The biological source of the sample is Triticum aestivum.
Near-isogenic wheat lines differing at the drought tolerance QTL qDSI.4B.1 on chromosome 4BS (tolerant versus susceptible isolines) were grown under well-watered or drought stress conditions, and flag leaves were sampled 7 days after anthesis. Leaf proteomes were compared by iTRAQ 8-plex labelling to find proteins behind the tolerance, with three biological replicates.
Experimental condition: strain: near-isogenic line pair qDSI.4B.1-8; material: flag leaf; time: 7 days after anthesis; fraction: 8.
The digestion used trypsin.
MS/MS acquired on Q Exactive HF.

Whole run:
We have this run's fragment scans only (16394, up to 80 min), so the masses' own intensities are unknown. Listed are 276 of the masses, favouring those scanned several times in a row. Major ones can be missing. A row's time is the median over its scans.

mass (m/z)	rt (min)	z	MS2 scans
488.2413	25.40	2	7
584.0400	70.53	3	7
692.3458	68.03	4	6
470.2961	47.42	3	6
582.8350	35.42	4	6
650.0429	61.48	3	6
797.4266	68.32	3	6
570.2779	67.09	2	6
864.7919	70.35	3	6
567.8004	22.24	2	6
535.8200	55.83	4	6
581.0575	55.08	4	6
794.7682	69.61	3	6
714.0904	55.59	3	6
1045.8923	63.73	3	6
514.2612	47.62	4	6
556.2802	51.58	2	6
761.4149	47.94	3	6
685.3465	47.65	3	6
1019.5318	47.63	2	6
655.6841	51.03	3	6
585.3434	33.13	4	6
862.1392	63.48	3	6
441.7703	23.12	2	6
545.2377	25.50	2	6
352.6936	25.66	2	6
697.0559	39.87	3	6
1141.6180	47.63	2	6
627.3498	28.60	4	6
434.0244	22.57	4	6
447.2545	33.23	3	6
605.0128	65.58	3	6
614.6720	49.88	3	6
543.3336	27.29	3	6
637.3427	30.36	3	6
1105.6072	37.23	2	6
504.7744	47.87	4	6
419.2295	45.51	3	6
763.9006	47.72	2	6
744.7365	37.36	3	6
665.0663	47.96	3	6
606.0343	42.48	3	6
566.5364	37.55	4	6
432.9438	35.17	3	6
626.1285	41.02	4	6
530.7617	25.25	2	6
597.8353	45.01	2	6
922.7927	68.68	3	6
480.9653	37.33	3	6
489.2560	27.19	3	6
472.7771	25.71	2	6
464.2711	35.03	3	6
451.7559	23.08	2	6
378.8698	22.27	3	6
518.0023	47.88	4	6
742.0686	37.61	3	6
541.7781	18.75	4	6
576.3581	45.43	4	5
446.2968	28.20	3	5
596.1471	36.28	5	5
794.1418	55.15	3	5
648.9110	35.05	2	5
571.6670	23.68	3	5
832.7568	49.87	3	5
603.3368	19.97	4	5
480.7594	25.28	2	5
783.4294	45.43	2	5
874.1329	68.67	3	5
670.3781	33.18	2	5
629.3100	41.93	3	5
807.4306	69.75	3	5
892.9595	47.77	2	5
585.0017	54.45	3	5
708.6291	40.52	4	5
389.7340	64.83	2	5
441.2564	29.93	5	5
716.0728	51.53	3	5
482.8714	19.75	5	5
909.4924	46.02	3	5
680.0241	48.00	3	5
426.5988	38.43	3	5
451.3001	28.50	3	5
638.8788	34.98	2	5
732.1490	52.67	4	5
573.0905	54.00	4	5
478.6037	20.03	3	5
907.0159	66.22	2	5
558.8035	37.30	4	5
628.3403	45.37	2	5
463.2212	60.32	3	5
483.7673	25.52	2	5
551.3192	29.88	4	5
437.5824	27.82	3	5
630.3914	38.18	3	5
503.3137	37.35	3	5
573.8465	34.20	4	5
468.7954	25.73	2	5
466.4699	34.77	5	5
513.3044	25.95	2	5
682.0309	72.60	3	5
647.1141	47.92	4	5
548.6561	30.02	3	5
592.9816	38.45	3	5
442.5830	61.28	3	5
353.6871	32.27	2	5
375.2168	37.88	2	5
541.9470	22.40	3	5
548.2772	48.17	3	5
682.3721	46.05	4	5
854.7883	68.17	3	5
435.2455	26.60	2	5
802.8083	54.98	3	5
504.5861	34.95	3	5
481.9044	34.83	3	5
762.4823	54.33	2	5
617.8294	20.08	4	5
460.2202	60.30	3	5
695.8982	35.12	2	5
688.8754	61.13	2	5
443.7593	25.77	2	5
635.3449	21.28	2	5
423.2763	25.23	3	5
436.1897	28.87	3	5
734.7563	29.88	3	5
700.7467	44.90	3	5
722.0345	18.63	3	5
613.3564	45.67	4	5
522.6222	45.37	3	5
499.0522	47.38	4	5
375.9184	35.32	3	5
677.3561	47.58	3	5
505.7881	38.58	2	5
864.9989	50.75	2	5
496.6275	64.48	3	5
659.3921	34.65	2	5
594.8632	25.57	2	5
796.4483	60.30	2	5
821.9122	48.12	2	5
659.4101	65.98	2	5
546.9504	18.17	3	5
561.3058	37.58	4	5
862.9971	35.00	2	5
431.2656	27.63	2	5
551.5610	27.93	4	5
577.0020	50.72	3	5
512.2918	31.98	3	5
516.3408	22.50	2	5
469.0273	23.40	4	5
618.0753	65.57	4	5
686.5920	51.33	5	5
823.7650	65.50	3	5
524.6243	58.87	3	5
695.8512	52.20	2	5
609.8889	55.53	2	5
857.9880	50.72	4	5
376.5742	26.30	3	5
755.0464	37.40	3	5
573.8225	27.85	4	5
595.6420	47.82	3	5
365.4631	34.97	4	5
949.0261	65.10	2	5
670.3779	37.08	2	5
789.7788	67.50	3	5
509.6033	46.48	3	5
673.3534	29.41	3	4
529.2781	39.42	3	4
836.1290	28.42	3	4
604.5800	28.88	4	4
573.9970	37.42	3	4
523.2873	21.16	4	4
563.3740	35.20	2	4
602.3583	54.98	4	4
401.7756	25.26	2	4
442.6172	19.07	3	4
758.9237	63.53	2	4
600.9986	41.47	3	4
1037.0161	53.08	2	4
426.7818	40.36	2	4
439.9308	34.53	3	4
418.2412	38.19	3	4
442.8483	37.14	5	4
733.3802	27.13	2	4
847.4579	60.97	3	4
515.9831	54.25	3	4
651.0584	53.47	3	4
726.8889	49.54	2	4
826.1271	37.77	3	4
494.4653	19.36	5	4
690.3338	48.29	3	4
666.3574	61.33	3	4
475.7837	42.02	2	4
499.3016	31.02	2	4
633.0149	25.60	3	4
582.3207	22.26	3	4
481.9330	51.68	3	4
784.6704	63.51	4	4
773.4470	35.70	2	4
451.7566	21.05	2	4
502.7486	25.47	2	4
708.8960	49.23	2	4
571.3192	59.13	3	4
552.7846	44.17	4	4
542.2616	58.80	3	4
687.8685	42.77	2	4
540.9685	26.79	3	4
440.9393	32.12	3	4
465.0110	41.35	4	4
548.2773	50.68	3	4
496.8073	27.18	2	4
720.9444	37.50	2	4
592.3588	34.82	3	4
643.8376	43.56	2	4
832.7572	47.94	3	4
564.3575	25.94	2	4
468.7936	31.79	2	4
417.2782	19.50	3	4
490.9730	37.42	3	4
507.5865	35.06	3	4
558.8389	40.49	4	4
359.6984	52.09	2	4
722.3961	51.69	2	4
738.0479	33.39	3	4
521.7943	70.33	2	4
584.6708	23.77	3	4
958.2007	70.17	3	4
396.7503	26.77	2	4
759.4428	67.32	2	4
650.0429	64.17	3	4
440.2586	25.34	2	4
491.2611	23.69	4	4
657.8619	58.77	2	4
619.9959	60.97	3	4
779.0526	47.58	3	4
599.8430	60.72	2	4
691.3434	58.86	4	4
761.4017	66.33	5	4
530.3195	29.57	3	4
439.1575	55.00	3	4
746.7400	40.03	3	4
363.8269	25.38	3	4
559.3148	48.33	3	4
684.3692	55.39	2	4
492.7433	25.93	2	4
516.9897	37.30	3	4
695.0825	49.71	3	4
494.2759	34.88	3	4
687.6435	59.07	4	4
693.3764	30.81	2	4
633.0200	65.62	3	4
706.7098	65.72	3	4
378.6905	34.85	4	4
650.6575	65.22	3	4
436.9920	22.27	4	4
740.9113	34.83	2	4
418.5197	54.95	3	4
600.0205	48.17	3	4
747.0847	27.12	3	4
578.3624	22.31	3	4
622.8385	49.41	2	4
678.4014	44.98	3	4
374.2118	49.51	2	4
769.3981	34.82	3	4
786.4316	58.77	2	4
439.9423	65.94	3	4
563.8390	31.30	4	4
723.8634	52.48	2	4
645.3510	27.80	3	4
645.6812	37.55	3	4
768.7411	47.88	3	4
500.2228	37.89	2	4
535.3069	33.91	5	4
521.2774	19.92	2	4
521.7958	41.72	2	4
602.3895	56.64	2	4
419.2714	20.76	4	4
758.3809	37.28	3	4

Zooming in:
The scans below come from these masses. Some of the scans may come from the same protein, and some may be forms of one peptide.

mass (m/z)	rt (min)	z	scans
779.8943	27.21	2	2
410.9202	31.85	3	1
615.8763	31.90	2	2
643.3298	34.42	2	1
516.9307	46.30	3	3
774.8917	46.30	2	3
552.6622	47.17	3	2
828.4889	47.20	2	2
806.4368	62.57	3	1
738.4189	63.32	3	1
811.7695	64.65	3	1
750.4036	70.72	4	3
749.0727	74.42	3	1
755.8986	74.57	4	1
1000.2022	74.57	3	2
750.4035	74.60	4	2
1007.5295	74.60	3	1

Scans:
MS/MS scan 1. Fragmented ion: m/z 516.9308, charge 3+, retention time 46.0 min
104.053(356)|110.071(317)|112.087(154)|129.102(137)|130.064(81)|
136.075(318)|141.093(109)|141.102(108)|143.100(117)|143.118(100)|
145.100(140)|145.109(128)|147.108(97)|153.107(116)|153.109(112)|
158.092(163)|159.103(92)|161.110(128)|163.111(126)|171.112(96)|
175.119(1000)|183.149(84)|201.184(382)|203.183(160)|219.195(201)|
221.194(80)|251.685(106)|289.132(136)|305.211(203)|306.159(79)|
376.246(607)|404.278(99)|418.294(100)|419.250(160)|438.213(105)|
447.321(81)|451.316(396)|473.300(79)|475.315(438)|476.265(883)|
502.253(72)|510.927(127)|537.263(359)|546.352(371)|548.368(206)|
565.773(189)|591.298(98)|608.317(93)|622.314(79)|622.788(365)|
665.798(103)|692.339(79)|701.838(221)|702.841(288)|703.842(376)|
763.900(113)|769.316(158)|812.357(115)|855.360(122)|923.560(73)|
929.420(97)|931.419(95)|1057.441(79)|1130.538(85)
Peak annotations: none
Sequence: unidentified

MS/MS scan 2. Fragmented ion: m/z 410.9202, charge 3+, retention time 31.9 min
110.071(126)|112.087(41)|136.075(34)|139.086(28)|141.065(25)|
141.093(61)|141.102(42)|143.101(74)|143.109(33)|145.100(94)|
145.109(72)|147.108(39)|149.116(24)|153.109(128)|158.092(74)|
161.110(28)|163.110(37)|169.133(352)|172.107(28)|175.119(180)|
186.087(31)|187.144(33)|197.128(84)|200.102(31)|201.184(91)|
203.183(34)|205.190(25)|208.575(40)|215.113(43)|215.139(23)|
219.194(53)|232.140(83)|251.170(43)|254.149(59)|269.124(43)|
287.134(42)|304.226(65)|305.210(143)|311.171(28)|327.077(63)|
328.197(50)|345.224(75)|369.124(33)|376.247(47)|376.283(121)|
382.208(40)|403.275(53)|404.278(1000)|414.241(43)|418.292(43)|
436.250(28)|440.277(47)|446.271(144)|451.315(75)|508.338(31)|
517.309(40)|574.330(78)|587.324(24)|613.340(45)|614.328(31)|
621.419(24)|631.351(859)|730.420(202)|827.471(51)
Peak annotations: 175.119 (y1) | 232.140 (y2) | 345.224 (y3) | 446.271 (y4) | 517.309 (y5) | 574.330 (y6) | 631.351 (y7) | 730.420 (y8) | 827.471 (y9) | 414.241 (y9^2) | 404.278 (b1) | 158.092 (y1-NH3) | 215.113 (y2-NH3) | 328.197 (y3-NH3) | 613.340 (y7-H2O) | 614.328 (y7-NH3) | 376.283 (a1) | 169.133 (PV-CO internal) | 186.087 (GGA internal) | 187.144 (TL-CO internal) | 197.128 (PV internal) | 215.139 (TL internal) | 254.149 (PVG internal) | 287.134 (GGAT internal) | 311.171 (PVGG internal) | 382.208 (PVGGA internal) | 112.087 (imm R-NH3) | 305.210 (whole tag)
Sequence: [iTRAQ8plex]-VPVGGATLGR (99%)
From: ATP synthase subunit beta, chloroplastic (atpB, P20858)

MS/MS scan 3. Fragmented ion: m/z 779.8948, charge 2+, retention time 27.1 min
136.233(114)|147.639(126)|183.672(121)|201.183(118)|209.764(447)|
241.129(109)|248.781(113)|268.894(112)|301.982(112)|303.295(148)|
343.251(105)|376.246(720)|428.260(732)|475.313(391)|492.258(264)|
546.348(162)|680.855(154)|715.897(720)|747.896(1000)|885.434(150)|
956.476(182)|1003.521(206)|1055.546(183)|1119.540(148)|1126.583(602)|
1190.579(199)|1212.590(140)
Peak annotations: 492.258 (y4) | 376.246 (b1) | 475.313 (b2) | 546.348 (b3) | 428.260 (y4-CH4SO) | 1119.540 (y11-CH4SO) | 747.896 (prec-CH4SO^2)
Sequence: [iTRAQ8plex]-AVAM[Oxidation]SATDGLM[Oxidation]R (90%)
From: ATP synthase subunit beta, chloroplastic (atpB, P20858)

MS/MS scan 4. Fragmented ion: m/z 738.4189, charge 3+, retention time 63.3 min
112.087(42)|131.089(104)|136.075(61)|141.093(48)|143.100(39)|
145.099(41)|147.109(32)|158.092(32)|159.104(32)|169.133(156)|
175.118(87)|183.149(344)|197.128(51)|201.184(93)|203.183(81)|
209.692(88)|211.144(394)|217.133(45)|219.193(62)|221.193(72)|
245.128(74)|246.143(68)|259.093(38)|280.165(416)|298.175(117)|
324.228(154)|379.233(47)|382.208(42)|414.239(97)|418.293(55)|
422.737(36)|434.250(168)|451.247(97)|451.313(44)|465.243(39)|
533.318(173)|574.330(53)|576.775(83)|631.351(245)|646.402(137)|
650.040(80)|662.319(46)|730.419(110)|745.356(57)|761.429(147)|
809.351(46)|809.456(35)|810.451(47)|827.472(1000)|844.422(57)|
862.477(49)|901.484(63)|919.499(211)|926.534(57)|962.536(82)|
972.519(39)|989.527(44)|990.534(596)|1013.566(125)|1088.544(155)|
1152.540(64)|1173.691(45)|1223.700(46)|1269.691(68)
Relative to scan 2, the neutral mass is about 982.50 Da heavier. Shared peaks include that scan's y1, y6, y7, y8, y9 and y9^2.
Peak annotations: 175.118 (y1) | 574.330 (y6) | 631.351 (y7) | 730.419 (y8) | 827.472 (y9) | 414.239 (y9^2) | 926.534 (y10) | 1013.566 (y11) | 1223.700 (y13) | 434.250 (b1) | 533.318 (b2) | 646.402 (b3) | 761.429 (b4) | 862.477 (b5) | 919.499 (b6) | 990.534 (b7) | 158.092 (y1-NH3) | 809.456 (y9-H2O) | 810.451 (y9-NH3) | 901.484 (b6-H2O) | 972.519 (b7-H2O) | 1269.691 (b10-H2O) | 962.536 (a7) | 169.133 (VP-CO internal) | 183.149 (PL-CO internal) | 197.128 (VP internal) | 211.144 (PL internal) | 280.165 (PLS-H2O internal) | 298.175 (PLS internal) | 382.208 (PVGGA internal) | 112.087 (imm R-NH3)
Sequence: [iTRAQ8plex]-EVIDTGAPLSVPVGGATLGR (99%)
From: ATP synthase subunit beta, chloroplastic (atpB, P20858)

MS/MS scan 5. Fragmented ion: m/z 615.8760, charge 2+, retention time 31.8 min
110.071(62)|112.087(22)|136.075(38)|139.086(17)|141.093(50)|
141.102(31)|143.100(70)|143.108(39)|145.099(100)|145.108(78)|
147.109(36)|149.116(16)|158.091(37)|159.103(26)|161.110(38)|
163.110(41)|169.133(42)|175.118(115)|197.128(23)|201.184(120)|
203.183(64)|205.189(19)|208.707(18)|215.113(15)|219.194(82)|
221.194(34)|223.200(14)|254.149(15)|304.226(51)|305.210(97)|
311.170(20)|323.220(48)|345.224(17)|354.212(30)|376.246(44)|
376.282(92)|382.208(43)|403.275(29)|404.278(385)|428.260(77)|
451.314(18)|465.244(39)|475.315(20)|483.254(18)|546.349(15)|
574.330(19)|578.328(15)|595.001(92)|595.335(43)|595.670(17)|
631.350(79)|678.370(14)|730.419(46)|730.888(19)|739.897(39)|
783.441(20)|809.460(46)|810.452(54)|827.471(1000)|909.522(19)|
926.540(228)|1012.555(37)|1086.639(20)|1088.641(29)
Same neutral mass as scan 2, at another charge and at about the same time. Shared peaks include scan 2's b1, y1, y3, y6, y7, y8 and y9.
Peak annotations: 175.118 (y1) | 345.224 (y3) | 574.330 (y6) | 631.350 (y7) | 730.419 (y8) | 827.471 (y9) | 404.278 (b1) | 158.091 (y1-NH3) | 215.113 (y2-NH3) | 428.260 (y4-H2O) | 809.460 (y9-H2O) | 810.452 (y9-NH3) | 376.282 (a1) | 169.133 (PV-CO internal) | 197.128 (PV internal) | 254.149 (PVG internal) | 311.170 (PVGG internal) | 382.208 (PVGGA internal) | 483.254 (PVGGAT internal) | 112.087 (imm R-NH3) | 305.210 (whole tag)
Sequence: [iTRAQ8plex]-VPVGGATLGR (99%)
From: ATP synthase subunit beta, chloroplastic (atpB, P20858)

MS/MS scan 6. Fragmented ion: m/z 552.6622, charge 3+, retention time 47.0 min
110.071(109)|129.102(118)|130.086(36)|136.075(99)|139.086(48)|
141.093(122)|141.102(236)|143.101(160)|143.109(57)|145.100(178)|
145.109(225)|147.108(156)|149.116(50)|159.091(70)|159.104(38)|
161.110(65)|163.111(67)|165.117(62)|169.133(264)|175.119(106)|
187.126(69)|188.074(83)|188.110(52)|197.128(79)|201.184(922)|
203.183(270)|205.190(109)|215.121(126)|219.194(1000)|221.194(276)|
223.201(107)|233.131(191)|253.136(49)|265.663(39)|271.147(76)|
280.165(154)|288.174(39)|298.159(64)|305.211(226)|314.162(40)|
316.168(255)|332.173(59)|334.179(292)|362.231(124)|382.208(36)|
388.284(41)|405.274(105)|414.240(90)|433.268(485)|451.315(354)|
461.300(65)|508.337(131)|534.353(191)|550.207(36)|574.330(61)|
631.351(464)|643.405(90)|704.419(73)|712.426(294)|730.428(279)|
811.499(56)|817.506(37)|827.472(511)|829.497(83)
Against scan 2, this peptide measures about 425.23 Da heavier. Recurring here: scan 2's y1, y6, y7, y9 and y9^2. Moved by the same mass: scan 2's b1 to 829.497 (b6 here).
Peak annotations: 175.119 (y1) | 574.330 (y6) | 631.351 (y7) | 827.472 (y9) | 414.240 (y9^2) | 362.231 (b1) | 433.268 (b2) | 643.405 (b4) | 730.428 (b5) | 829.497 (b6) | 712.426 (b5-H2O) | 811.499 (b6-H2O) | 405.274 (a2) | 382.208 (PVGGA internal) | 305.211 (whole tag)
Sequence: [iTRAQ8plex]-GAPLSVPVGGATLGR (99%)
From: ATP synthase subunit beta, chloroplastic (atpB, P20858)

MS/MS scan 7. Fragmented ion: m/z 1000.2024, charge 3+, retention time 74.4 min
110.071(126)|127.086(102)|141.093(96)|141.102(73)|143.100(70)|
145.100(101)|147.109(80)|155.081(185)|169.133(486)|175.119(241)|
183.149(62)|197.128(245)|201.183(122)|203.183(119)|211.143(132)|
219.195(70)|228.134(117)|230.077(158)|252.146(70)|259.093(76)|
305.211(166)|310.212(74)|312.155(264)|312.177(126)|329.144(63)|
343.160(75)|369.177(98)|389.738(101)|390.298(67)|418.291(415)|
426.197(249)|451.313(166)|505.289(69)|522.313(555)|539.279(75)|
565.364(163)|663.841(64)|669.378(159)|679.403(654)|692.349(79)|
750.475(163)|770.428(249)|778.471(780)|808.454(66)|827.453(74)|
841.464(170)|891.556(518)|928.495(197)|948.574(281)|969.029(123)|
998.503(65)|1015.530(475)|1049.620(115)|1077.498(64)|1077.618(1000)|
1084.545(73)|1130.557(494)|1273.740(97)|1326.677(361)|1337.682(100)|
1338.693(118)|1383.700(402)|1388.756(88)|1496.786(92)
Peak annotations: 175.119 (y1) | 312.177 (y2) | 522.313 (y4) | 669.378 (y5) | 770.428 (y6) | 841.464 (y7) | 928.495 (y8) | 1015.530 (y9) | 1130.557 (y10) | 1326.677 (y12) | 663.841 (y12^2) | 1383.700 (y13) | 692.349 (y13^2) | 1496.786 (y14) | 418.291 (b1) | 565.364 (b2) | 679.403 (b3) | 778.471 (b4) | 891.556 (b5) | 948.574 (b6) | 1077.618 (b7) | 1273.740 (b9) | 1388.756 (b10) | 505.289 (y4-NH3) | 998.503 (y9-NH3) | 390.298 (a1) | 750.475 (a4) | 1049.620 (a7) | 127.086 (GP-CO internal) | 155.081 (GP internal) | 169.133 (PV-CO internal) | 183.149 (PI-CO internal) | 197.128 (PV internal) | 211.143 (PI internal) | 228.134 (NL internal) | 230.077 (DN internal) | 312.155 (PVD internal) | 329.144 (VDN internal) | 343.160 (DNL internal) | 369.177 (GPVD internal) | 426.197 (PVDN internal) | 539.279 (PVDNL internal) | 110.071 (imm H) | 305.211 (whole tag)
Sequence: [iTRAQ8plex]-IFNVLGEPVDNLGPVDSSATFPIHR (99%)
From: ATP synthase subunit beta, chloroplastic (atpB, P20858)

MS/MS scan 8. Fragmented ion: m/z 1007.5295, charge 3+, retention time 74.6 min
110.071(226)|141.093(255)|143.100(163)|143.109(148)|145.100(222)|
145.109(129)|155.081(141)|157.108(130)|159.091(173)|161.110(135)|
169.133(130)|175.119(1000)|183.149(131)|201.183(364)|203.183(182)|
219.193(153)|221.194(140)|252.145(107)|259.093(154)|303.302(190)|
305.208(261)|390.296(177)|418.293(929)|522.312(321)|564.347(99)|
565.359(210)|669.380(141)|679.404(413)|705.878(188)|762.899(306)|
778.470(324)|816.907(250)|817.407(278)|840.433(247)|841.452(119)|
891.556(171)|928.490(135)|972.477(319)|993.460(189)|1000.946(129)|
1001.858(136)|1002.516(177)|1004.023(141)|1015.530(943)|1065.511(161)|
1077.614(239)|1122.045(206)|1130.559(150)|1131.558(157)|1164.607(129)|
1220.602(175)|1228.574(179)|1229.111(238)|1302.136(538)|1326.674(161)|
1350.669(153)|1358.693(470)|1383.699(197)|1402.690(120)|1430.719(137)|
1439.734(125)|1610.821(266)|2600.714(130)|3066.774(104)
Against scan 7, the neutral mass is about 21.98 Da heavier. The peaks in common include that scan's y4, y5, y7, y8, y9, y10, y12 and y13.
Peak annotations: 175.119 (y1) | 522.312 (y4) | 669.380 (y5) | 841.452 (y7) | 928.490 (y8) | 1015.530 (y9) | 1130.559 (y10) | 1326.674 (y12) | 1383.699 (y13) | 1610.821 (y15) | 972.477 (y18^2) | 1065.511 (y20^2) | 1122.045 (y21^2) | 1302.136 (y24^2) | 418.293 (b1) | 565.359 (b2) | 679.404 (b3) | 778.470 (b4) | 891.556 (b5) | 1077.614 (b7) | 157.108 (y1-H2O) | 390.296 (a1) | 1001.858 (prec-NH3^3) | 155.081 (GP internal) | 110.071 (imm H) | 305.208 (whole tag) | 1131.558 (y10 13C)
Sequence: [iTRAQ8plex]-IFNVLGEPVDNLGPVDSSATFPIHR with a sodium ion in place of a proton (+21.982 Da) (unlocalised) (90%)
From: ATP synthase subunit beta, chloroplastic (atpB, P20858)

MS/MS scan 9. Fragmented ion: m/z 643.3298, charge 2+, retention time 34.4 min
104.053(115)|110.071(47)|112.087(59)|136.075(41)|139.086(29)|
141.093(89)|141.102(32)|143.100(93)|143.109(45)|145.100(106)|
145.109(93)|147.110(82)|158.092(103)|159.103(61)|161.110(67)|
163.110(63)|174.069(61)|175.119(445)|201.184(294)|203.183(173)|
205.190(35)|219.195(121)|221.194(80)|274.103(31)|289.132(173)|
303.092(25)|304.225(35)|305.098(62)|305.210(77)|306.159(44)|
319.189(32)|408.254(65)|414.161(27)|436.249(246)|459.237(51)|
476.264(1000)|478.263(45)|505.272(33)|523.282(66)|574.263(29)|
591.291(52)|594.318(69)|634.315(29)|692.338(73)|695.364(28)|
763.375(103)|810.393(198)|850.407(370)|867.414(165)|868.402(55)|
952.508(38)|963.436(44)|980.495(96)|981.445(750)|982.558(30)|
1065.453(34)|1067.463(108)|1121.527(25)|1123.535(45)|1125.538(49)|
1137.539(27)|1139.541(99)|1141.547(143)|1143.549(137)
Peak annotations: 175.119 (y1) | 306.159 (y2) | 476.264 (y4) | 591.291 (y5) | 692.338 (y6) | 763.375 (y7) | 850.407 (y8) | 436.249 (b1) | 523.282 (b2) | 594.318 (b3) | 695.364 (b4) | 810.393 (b5) | 867.414 (b6) | 980.495 (b7) | 158.092 (y1-NH3) | 289.132 (y2-NH3) | 459.237 (y4-NH3) | 574.263 (y5-NH3) | 505.272 (b2-H2O) | 408.254 (a1) | 952.508 (a7) | 634.315 (prec-H2O^2) | 274.103 (TDG internal) | 104.053 (imm M) | 112.087 (imm R-NH3) | 305.210 (whole tag)
Sequence: [iTRAQ8plex]-MSATDGLMR (99%)
From: ATP synthase subunit beta, chloroplastic (atpB, P20858)

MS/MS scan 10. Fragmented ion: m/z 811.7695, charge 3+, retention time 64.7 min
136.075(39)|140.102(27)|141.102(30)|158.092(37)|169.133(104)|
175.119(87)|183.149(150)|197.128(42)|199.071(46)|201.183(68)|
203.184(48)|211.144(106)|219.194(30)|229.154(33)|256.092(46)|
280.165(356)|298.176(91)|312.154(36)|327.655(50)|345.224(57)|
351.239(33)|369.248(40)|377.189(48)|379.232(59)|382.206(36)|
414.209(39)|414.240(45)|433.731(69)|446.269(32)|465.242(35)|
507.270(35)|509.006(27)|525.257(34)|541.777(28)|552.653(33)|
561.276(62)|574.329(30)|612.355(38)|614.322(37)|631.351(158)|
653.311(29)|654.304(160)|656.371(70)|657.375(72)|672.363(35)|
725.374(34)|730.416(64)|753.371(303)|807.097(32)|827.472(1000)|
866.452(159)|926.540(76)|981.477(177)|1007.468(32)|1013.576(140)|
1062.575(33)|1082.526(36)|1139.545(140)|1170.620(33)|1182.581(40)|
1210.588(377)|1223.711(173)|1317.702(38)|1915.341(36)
Relative to scan 4, this peptide measures about 220.05 Da heavier. Shared peaks include scan 4's y6, y7, y8, y9, y9^2, y10, y11 and y13. Shifted by that mass: that scan's b1 to 654.304 (b3 here), b2 to 753.371 (b4 here), b3 to 866.452 (b5 here), b4 to 981.477 (b6 here), b5 to 1082.526 (b7 here).
Peak annotations: 175.119 (y1) | 345.224 (y3) | 446.269 (y4) | 574.329 (y6) | 631.351 (y7) | 730.416 (y8) | 827.472 (y9) | 414.240 (y9^2) | 926.540 (y10) | 1013.576 (y11) | 1223.711 (y13) | 612.355 (y13^2) | 525.257 (b2) | 654.304 (b3) | 753.371 (b4) | 866.452 (b5) | 981.477 (b6) | 1082.526 (b7) | 1139.545 (b8) | 1210.588 (b9) | 158.092 (y1-NH3) | 614.322 (y7-NH3) | 725.374 (a4) | 169.133 (VP-CO internal) | 183.149 (PL-CO internal) | 197.128 (VP internal) | 211.144 (PL internal) | 280.165 (PLS-H2O internal) | 298.176 (PLS internal) | 382.206 (PVGGA internal)
Sequence: [iTRAQ8plex]-GM[Dioxidation]EVIDTGAPLSVPVGGATLGR (90%)
From: ATP synthase subunit beta, chloroplastic (atpB, P20858)

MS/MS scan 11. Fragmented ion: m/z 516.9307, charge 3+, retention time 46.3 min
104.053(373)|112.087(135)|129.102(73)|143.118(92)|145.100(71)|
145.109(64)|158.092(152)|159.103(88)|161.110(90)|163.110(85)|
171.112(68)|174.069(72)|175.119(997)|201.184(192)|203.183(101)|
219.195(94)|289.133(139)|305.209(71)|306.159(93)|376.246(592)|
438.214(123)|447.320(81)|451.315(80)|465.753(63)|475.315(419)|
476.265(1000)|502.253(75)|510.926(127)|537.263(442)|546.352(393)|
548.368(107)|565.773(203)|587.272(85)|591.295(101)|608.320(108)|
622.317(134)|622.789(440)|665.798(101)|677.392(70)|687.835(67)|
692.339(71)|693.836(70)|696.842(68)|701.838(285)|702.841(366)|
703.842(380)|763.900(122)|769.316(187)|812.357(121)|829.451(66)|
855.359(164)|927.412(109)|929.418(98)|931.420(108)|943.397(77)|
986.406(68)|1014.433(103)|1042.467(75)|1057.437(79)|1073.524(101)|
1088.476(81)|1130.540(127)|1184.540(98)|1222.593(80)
Peak annotations: none
Sequence: unidentified

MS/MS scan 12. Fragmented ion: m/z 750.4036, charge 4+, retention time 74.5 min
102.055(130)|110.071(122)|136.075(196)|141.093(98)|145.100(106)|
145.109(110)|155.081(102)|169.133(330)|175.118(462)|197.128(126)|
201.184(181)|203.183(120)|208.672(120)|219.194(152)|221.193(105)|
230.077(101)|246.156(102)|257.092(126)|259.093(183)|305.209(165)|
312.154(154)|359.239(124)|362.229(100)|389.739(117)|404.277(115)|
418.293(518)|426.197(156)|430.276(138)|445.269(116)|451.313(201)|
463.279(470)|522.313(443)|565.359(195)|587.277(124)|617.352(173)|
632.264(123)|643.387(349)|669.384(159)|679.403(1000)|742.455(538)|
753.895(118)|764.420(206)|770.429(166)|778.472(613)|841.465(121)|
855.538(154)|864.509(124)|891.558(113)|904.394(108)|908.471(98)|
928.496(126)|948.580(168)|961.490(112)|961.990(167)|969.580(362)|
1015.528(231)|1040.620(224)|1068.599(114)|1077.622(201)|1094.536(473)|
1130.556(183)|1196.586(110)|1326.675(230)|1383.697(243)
The same neutral mass as scan 7, at another charge and at about the same time. Shared peaks include scan 7's y5, y6, y7, y8, y9, y10, y12 and y13.
Peak annotations: 175.118 (y1) | 522.313 (y4) | 669.384 (y5) | 770.429 (y6) | 841.465 (y7) | 928.496 (y8) | 1015.528 (y9) | 1130.556 (y10) | 1326.675 (y12) | 1383.697 (y13) | 961.490 (y18^2) | 418.293 (b1) | 565.359 (b2) | 679.403 (b3) | 778.472 (b4) | 891.558 (b5) | 948.580 (b6) | 1077.622 (b7) | 155.081 (GP internal) | 169.133 (PV-CO internal) | 197.128 (PV internal) | 230.077 (DN internal) | 312.154 (PVD internal) | 426.197 (PVDN internal) | 102.055 (imm E) | 110.071 (imm H) | 305.209 (whole tag) | 961.990 (y18^2 13C)
Sequence: [iTRAQ8plex]-IFNVLGEPVDNLGPVDSSATFPIHR (99%)
From: ATP synthase subunit beta, chloroplastic (atpB, P20858)

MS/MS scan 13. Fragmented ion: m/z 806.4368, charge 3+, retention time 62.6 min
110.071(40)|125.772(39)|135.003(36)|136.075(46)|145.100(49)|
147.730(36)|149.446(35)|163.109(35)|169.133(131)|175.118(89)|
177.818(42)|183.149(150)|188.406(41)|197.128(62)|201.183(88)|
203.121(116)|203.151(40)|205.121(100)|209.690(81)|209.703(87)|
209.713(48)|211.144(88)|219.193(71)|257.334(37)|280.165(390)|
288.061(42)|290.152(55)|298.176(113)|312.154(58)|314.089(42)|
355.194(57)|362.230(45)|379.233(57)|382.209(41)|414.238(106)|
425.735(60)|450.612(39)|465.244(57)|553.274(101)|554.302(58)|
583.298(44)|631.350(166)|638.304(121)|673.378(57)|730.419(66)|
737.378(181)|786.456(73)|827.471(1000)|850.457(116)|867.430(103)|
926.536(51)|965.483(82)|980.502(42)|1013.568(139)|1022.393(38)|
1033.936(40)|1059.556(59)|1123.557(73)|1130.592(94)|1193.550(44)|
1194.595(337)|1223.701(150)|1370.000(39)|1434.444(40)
Compared with scan 10, this peptide measures about 16.00 Da lighter. Recurring here: scan 10's y1, y7, y8, y9, y9^2, y10, y11 and y13. Moved by the same mass: scan 10's b3 to 638.304, b4 to 737.378, b5 to 850.457, b6 to 965.483, b8 to 1123.557.
Peak annotations: 175.118 (y1) | 631.350 (y7) | 730.419 (y8) | 827.471 (y9) | 414.238 (y9^2) | 926.536 (y10) | 1013.568 (y11) | 1223.701 (y13) | 362.230 (b1) | 638.304 (b3) | 737.378 (b4) | 850.457 (b5) | 965.483 (b6) | 1123.557 (b8) | 1194.595 (b9) | 673.378 (b4-CH4SO) | 1059.556 (b8-CH4SO) | 1130.592 (b9-CH4SO) | 169.133 (VP-CO internal) | 183.149 (PL-CO internal) | 197.128 (VP internal) | 211.144 (PL internal) | 280.165 (PLS-H2O internal) | 298.176 (PLS internal) | 382.209 (PVGGA internal)
Sequence: [iTRAQ8plex]-GM[Oxidation]EVIDTGAPLSVPVGGATLGR (99%)
From: ATP synthase subunit beta, chloroplastic (atpB, P20858)

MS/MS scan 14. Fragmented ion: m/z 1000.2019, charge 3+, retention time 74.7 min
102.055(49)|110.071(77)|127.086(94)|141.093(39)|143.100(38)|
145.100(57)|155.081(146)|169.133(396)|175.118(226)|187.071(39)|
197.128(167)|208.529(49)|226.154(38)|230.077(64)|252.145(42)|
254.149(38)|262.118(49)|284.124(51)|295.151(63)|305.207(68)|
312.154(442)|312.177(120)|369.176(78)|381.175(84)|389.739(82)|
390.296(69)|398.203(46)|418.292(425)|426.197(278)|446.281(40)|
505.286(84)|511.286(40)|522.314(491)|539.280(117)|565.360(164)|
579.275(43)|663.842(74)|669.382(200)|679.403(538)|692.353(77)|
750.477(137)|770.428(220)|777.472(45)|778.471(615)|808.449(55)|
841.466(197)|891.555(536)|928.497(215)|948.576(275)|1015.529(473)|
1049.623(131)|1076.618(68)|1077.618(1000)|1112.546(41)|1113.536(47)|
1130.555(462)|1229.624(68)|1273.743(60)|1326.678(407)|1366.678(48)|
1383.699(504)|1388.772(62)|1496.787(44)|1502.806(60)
Same neutral mass as scan 12, in a different charge state and at about the same time. Recurring here: scan 12's y5, y6, y7, y8, y9, y10, y12 and y13.
Peak annotations: 175.118 (y1) | 312.177 (y2) | 522.314 (y4) | 669.382 (y5) | 770.428 (y6) | 841.466 (y7) | 928.497 (y8) | 1015.529 (y9) | 1130.555 (y10) | 1229.624 (y11) | 1326.678 (y12) | 663.842 (y12^2) | 1383.699 (y13) | 692.353 (y13^2) | 1496.787 (y14) | 418.292 (b1) | 565.360 (b2) | 679.403 (b3) | 778.471 (b4) | 891.555 (b5) | 948.576 (b6) | 1077.618 (b7) | 1273.743 (b9) | 1388.772 (b10) | 1502.806 (b11) | 295.151 (y2-NH3) | 505.286 (y4-NH3) | 1112.546 (y10-H2O) | 1113.536 (y10-NH3) | 1366.678 (y13-NH3) | 390.296 (a1) | 750.477 (a4) | 1049.623 (a7) | 127.086 (GP-CO internal) | 155.081 (GP internal) | 169.133 (PV-CO internal) | 187.071 (GE internal) | 197.128 (PV internal) | 230.077 (DN internal) | 254.149 (GPV internal) | 262.118 (FN internal) | 284.124 (GEP internal) | 312.154 (PVD internal) | 369.176 (GPVD internal) | 426.197 (PVDN internal) | 539.280 (PVDNL internal) | 102.055 (imm E) | 110.071 (imm H)
Sequence: [iTRAQ8plex]-IFNVLGEPVDNLGPVDSSATFPIHR (99%)
From: ATP synthase subunit beta, chloroplastic (atpB, P20858)

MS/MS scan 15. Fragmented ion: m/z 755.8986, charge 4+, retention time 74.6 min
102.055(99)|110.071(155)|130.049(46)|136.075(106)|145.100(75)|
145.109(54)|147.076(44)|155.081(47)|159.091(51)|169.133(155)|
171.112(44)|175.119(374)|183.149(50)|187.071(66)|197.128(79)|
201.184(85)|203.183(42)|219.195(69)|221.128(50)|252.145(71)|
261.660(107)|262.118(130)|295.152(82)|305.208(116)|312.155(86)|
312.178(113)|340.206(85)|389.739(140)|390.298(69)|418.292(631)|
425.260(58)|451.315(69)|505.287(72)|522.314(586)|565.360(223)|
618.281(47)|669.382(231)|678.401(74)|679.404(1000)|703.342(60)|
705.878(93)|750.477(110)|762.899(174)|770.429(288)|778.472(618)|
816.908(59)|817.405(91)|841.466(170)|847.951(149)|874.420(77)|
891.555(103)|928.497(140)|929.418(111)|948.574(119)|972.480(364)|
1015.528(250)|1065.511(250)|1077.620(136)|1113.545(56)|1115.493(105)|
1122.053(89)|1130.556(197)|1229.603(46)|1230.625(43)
The same neutral mass and time as scan 8, whose y5, y7, y8, y9, y10, y18^2, y20^2 and y21^2 are here too. So it is probably the same peptide, though this scan can't settle it alone.
Peak annotations: none
Sequence: unidentified

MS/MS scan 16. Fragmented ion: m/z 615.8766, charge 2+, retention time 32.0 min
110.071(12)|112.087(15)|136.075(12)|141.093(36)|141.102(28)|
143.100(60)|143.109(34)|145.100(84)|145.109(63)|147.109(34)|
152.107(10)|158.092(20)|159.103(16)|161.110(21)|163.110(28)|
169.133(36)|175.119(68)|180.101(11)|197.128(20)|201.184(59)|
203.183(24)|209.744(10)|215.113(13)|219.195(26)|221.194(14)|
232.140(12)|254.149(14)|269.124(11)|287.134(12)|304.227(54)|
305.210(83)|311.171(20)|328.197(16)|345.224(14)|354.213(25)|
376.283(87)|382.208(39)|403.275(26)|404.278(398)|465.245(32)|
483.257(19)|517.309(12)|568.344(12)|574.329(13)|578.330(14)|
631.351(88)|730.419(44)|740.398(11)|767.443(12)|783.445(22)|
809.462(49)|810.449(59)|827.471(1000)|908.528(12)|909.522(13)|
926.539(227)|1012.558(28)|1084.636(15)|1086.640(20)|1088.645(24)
Same neutral mass as scan 2, at another charge and at about the same time. Recurring here: that scan's y1, y2, y3, y5, y6, y7, y8 and y9.
Peak annotations: 175.119 (y1) | 232.140 (y2) | 345.224 (y3) | 517.309 (y5) | 574.329 (y6) | 631.351 (y7) | 730.419 (y8) | 827.471 (y9) | 404.278 (b1) | 158.092 (y1-NH3) | 215.113 (y2-NH3) | 328.197 (y3-NH3) | 809.462 (y9-H2O) | 810.449 (y9-NH3) | 376.283 (a1) | 169.133 (PV-CO internal) | 197.128 (PV internal) | 254.149 (PVG internal) | 287.134 (GGAT internal) | 311.171 (PVGG internal) | 382.208 (PVGGA internal) | 483.257 (PVGGAT internal) | 112.087 (imm R-NH3) | 305.210 (whole tag)
Sequence: [iTRAQ8plex]-VPVGGATLGR (99%)
From: ATP synthase subunit beta, chloroplastic (atpB, P20858)

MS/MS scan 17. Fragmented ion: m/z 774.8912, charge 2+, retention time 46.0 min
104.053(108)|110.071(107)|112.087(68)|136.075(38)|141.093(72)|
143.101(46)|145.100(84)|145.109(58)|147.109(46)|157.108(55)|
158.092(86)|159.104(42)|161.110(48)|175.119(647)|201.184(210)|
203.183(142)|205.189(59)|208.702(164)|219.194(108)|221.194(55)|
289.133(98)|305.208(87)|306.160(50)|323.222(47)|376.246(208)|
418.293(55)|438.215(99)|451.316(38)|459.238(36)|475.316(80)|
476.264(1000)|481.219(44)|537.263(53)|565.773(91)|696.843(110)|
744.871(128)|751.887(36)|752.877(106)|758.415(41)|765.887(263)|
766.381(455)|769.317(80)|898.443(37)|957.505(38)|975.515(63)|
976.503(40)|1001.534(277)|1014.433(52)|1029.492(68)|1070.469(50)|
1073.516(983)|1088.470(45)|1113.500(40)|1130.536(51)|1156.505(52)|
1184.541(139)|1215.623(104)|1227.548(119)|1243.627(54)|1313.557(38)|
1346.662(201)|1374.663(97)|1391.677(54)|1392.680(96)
Relative to scan 9, this peptide measures about 263.12 Da heavier. Shared peaks include scan 9's y1, y2 and y4. Shifted by that mass: that scan's b5 to 1073.516 (b8 here), b6 to 1130.536 (b9 here), b7 to 1243.627 (b10 here).
Peak annotations: 175.119 (y1) | 306.160 (y2) | 476.264 (y4) | 376.246 (b1) | 475.316 (b2) | 1073.516 (b8) | 1130.536 (b9) | 1243.627 (b10) | 1374.663 (b11) | 157.108 (y1-H2O) | 158.092 (y1-NH3) | 289.133 (y2-NH3) | 459.238 (y4-NH3) | 1156.505 (y11-NH3) | 1215.623 (a10) | 1346.662 (a11) | 765.887 (prec-H2O^2) | 766.381 (prec-NH3^2) | 104.053 (imm M) | 112.087 (imm R-NH3)
Sequence: [iTRAQ8plex]-AVAMSATDGLMR + a sodium ion in place of a proton (+21.982 Da) (site open) (90%)
From: ATP synthase subunit beta, chloroplastic (atpB, P20858)

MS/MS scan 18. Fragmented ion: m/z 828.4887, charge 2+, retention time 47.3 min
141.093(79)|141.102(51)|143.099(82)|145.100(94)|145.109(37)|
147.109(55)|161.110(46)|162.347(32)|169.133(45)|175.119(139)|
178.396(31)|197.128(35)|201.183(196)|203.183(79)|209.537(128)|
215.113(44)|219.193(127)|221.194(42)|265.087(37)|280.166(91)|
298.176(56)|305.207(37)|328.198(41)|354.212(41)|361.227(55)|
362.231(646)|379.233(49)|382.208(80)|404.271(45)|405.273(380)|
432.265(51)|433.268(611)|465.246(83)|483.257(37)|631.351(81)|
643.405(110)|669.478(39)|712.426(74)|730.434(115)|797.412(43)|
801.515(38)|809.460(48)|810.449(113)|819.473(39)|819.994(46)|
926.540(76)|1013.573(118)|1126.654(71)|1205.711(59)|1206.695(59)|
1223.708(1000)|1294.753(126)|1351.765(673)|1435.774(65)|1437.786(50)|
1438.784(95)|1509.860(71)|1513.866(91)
The same neutral mass as scan 6, at another charge and at about the same time. Shared peaks include that scan's b1, b2, b4, b5, y1 and y7.
Peak annotations: 175.119 (y1) | 631.351 (y7) | 926.540 (y10) | 1013.573 (y11) | 1126.654 (y12) | 1223.708 (y13) | 1294.753 (y14) | 362.231 (b1) | 433.268 (b2) | 643.405 (b4) | 730.434 (b5) | 215.113 (y2-NH3) | 328.198 (y3-NH3) | 809.460 (y9-H2O) | 810.449 (y9-NH3) | 712.426 (b5-H2O) | 405.273 (a2) | 169.133 (VP-CO internal) | 197.128 (VP internal) | 280.166 (PLS-H2O internal) | 298.176 (PLS internal) | 382.208 (PVGGA internal) | 483.257 (PVGGAT internal)
Sequence: [iTRAQ8plex]-GAPLSVPVGGATLGR (99%)
From: ATP synthase subunit beta, chloroplastic (atpB, P20858)

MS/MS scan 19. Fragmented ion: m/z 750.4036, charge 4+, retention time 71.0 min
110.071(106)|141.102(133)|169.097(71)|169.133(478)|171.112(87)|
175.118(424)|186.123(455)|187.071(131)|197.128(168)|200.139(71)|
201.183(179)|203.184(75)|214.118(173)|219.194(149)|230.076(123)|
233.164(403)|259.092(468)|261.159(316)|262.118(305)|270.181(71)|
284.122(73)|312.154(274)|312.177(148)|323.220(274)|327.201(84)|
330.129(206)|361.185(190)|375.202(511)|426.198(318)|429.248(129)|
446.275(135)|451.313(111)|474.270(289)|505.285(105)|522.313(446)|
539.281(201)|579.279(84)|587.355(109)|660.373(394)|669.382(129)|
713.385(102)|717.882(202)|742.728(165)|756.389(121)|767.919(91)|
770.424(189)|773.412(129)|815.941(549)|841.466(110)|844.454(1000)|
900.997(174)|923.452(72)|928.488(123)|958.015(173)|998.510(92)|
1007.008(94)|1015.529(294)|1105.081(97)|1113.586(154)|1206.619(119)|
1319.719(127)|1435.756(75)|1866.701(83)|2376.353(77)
The same precursor as scan 12, but 3 min earlier. Shared peaks include that scan's y1, y4, y5, y6, y7, y8 and y9.
Peak annotations: 175.118 (y1) | 312.177 (y2) | 522.313 (y4) | 669.382 (y5) | 770.424 (y6) | 841.466 (y7) | 928.488 (y8) | 1015.529 (y9) | 505.285 (y4-NH3) | 998.510 (y9-NH3) | 110.071 (imm H)
Sequence: [iTRAQ8plex]-IFNVLGEPVDNLGPVDSSATFPIHR (90%)
From: ATP synthase subunit beta, chloroplastic (atpB, P20858)

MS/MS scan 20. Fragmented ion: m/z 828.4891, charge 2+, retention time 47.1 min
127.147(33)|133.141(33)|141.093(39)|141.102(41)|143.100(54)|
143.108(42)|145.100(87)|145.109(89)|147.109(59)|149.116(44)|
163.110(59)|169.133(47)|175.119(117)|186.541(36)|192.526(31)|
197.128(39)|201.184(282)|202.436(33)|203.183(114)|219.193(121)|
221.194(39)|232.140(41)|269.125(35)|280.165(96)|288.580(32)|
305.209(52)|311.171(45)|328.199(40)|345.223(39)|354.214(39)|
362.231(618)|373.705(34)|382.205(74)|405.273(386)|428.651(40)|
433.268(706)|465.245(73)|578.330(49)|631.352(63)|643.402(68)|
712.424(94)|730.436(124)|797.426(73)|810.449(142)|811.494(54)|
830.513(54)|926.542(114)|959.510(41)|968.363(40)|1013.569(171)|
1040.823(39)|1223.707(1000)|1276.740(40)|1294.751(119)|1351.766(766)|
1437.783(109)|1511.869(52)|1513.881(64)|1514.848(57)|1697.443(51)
The same precursor as scan 18 and at about the same time. The peaks in common include that scan's b4, b5, y1, y7, y10, y11, y13 and y14.
Peak annotations: 175.119 (y1) | 232.140 (y2) | 345.223 (y3) | 631.352 (y7) | 926.542 (y10) | 1013.569 (y11) | 1223.707 (y13) | 1294.751 (y14) | 362.231 (b1) | 433.268 (b2) | 643.402 (b4) | 730.436 (b5) | 328.199 (y3-NH3) | 810.449 (y9-NH3) | 1276.740 (y14-H2O) | 712.424 (b5-H2O) | 811.494 (b6-H2O) | 405.273 (a2) | 169.133 (VP-CO internal) | 197.128 (VP internal) | 311.171 (PVGG internal) | 382.205 (PVGGA internal) | 305.209 (whole tag)
Sequence: [iTRAQ8plex]-GAPLSVPVGGATLGR (99%)
From: ATP synthase subunit beta, chloroplastic (atpB, P20858)

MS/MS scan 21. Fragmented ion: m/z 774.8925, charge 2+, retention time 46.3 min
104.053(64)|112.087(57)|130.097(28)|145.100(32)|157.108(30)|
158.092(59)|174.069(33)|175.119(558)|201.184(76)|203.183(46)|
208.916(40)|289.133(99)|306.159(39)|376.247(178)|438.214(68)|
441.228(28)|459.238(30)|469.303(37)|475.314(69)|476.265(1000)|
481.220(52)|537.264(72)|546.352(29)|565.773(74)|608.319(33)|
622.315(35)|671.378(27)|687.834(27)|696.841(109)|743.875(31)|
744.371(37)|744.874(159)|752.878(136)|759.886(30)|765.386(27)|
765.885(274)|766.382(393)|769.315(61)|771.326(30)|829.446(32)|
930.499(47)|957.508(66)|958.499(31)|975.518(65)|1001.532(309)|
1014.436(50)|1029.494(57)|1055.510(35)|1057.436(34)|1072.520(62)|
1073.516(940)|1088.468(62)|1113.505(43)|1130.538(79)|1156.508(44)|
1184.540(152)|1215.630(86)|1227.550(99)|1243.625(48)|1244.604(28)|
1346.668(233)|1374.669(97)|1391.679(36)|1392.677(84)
The same precursor as scan 17 and at about the same time. Recurring here: scan 17's b2, b8, b9, b10, b11, y1, y2 and y4.
Peak annotations: 175.119 (y1) | 306.159 (y2) | 476.265 (y4) | 376.247 (b1) | 475.314 (b2) | 546.352 (b3) | 1073.516 (b8) | 1130.538 (b9) | 1243.625 (b10) | 1374.669 (b11) | 157.108 (y1-H2O) | 158.092 (y1-NH3) | 289.133 (y2-NH3) | 459.238 (y4-NH3) | 1057.436 (y10-NH3) | 1156.508 (y11-NH3) | 1055.510 (b8-H2O) | 1215.630 (a10) | 1346.668 (a11) | 765.885 (prec-H2O^2) | 766.382 (prec-NH3^2) | 104.053 (imm M) | 112.087 (imm R-NH3)
Sequence: [iTRAQ8plex]-AVAMSATDGLMR with a sodium ion in place of a proton (+21.982 Da); the site is not settled (90%)
From: ATP synthase subunit beta, chloroplastic (atpB, P20858)

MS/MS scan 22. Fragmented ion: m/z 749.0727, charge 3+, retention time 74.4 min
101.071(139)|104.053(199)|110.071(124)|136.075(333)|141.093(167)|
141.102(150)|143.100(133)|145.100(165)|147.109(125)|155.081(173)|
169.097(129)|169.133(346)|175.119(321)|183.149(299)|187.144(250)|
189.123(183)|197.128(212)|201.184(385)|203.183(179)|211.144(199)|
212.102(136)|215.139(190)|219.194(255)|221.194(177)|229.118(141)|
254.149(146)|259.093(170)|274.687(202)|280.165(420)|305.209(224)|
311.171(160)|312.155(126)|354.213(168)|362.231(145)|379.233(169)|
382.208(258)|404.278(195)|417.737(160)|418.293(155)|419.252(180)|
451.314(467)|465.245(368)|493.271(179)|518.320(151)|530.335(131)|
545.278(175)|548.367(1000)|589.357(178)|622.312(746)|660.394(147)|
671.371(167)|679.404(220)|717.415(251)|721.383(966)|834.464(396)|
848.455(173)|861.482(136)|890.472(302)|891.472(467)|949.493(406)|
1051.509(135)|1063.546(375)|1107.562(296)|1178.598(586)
Peak annotations: 189.123 (y2) | 671.371 (y8) | 362.231 (b1) | 493.271 (b2) | 622.312 (b3) | 721.383 (b4) | 834.464 (b5) | 949.493 (b6) | 1107.562 (b8) | 1178.598 (b9) | 254.149 (PVG internal) | 311.171 (PVGG internal) | 382.208 (PVGGA internal) | 104.053 (imm M) | 305.209 (whole tag)
Sequence: [iTRAQ8plex]-GMEVIDTGAPLSVPVGGATLG (99%)
From: ATP synthase subunit beta, chloroplastic (atpB, P20858)

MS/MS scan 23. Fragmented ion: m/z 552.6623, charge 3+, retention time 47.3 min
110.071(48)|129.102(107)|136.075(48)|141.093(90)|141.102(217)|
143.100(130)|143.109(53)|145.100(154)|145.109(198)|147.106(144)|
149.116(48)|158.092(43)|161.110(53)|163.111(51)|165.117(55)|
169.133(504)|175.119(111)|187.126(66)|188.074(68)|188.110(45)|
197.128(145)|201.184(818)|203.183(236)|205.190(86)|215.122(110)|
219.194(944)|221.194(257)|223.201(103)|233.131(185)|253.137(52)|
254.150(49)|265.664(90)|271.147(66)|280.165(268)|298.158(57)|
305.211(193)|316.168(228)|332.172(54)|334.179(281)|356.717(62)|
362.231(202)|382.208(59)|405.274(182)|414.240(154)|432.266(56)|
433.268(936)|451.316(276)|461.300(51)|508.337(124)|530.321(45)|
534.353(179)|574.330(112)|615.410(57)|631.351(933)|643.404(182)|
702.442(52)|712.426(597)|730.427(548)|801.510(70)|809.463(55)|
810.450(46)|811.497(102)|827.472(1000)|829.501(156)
The same precursor as scan 6 and at about the same time. Shared peaks include scan 6's b4, b5, b6, y1, y6, y7, y9 and y9^2.
Peak annotations: 175.119 (y1) | 574.330 (y6) | 631.351 (y7) | 827.472 (y9) | 414.240 (y9^2) | 362.231 (b1) | 433.268 (b2) | 530.321 (b3) | 643.404 (b4) | 730.427 (b5) | 829.501 (b6) | 158.092 (y1-NH3) | 809.463 (y9-H2O) | 810.450 (y9-NH3) | 712.426 (b5-H2O) | 811.497 (b6-H2O) | 405.274 (a2) | 615.410 (a4) | 702.442 (a5) | 801.510 (a6) | 169.133 (VP-CO internal) | 197.128 (VP internal) | 254.150 (PVG internal) | 382.208 (PVGGA internal) | 305.211 (whole tag)
Sequence: [iTRAQ8plex]-GAPLSVPVGGATLGR (99%)
From: ATP synthase subunit beta, chloroplastic (atpB, P20858)

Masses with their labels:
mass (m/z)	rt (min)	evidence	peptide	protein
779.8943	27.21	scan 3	[iTRAQ8plex]-AVAM[Oxidation]SATDGLM[Oxidation]R	atpB
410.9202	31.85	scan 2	[iTRAQ8plex]-VPVGGATLGR	atpB
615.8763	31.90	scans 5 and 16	[iTRAQ8plex]-VPVGGATLGR	atpB
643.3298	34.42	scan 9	[iTRAQ8plex]-MSATDGLMR	atpB
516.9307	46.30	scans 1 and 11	unassigned	-
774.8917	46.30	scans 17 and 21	[iTRAQ8plex]-AVAMSATDGLMR plus a sodium ion in place of a proton (+21.982 Da), site not determined	atpB
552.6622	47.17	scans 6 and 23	[iTRAQ8plex]-GAPLSVPVGGATLGR	atpB
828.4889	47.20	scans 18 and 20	[iTRAQ8plex]-GAPLSVPVGGATLGR	atpB
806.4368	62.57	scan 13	[iTRAQ8plex]-GM[Oxidation]EVIDTGAPLSVPVGGATLGR	atpB
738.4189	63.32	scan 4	[iTRAQ8plex]-EVIDTGAPLSVPVGGATLGR	atpB
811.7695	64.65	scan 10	[iTRAQ8plex]-GM[Dioxidation]EVIDTGAPLSVPVGGATLGR	atpB
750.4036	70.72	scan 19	[iTRAQ8plex]-IFNVLGEPVDNLGPVDSSATFPIHR	atpB
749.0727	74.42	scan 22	[iTRAQ8plex]-GMEVIDTGAPLSVPVGGATLG	atpB
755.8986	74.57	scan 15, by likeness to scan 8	[iTRAQ8plex]-IFNVLGEPVDNLGPVDSSATFPIHR + a sodium ion in place of a proton (+21.982 Da) (site open)	atpB
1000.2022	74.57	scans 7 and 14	[iTRAQ8plex]-IFNVLGEPVDNLGPVDSSATFPIHR	atpB
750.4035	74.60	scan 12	[iTRAQ8plex]-IFNVLGEPVDNLGPVDSSATFPIHR	atpB
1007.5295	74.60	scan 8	[iTRAQ8plex]-IFNVLGEPVDNLGPVDSSATFPIHR + a sodium ion in place of a proton (+21.982 Da) (site open)	atpB

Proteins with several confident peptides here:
- Scans 2, 3, 4, 5, 6, 7, 8, 9, 10, 12, 13, 14, 16, 17, 18, 19, 20, 21, 22 and 23: 8 peptides of ATP synthase subunit beta, chloroplastic (atpB, P20858). These scans cover residues 76-134 of its 498 residues.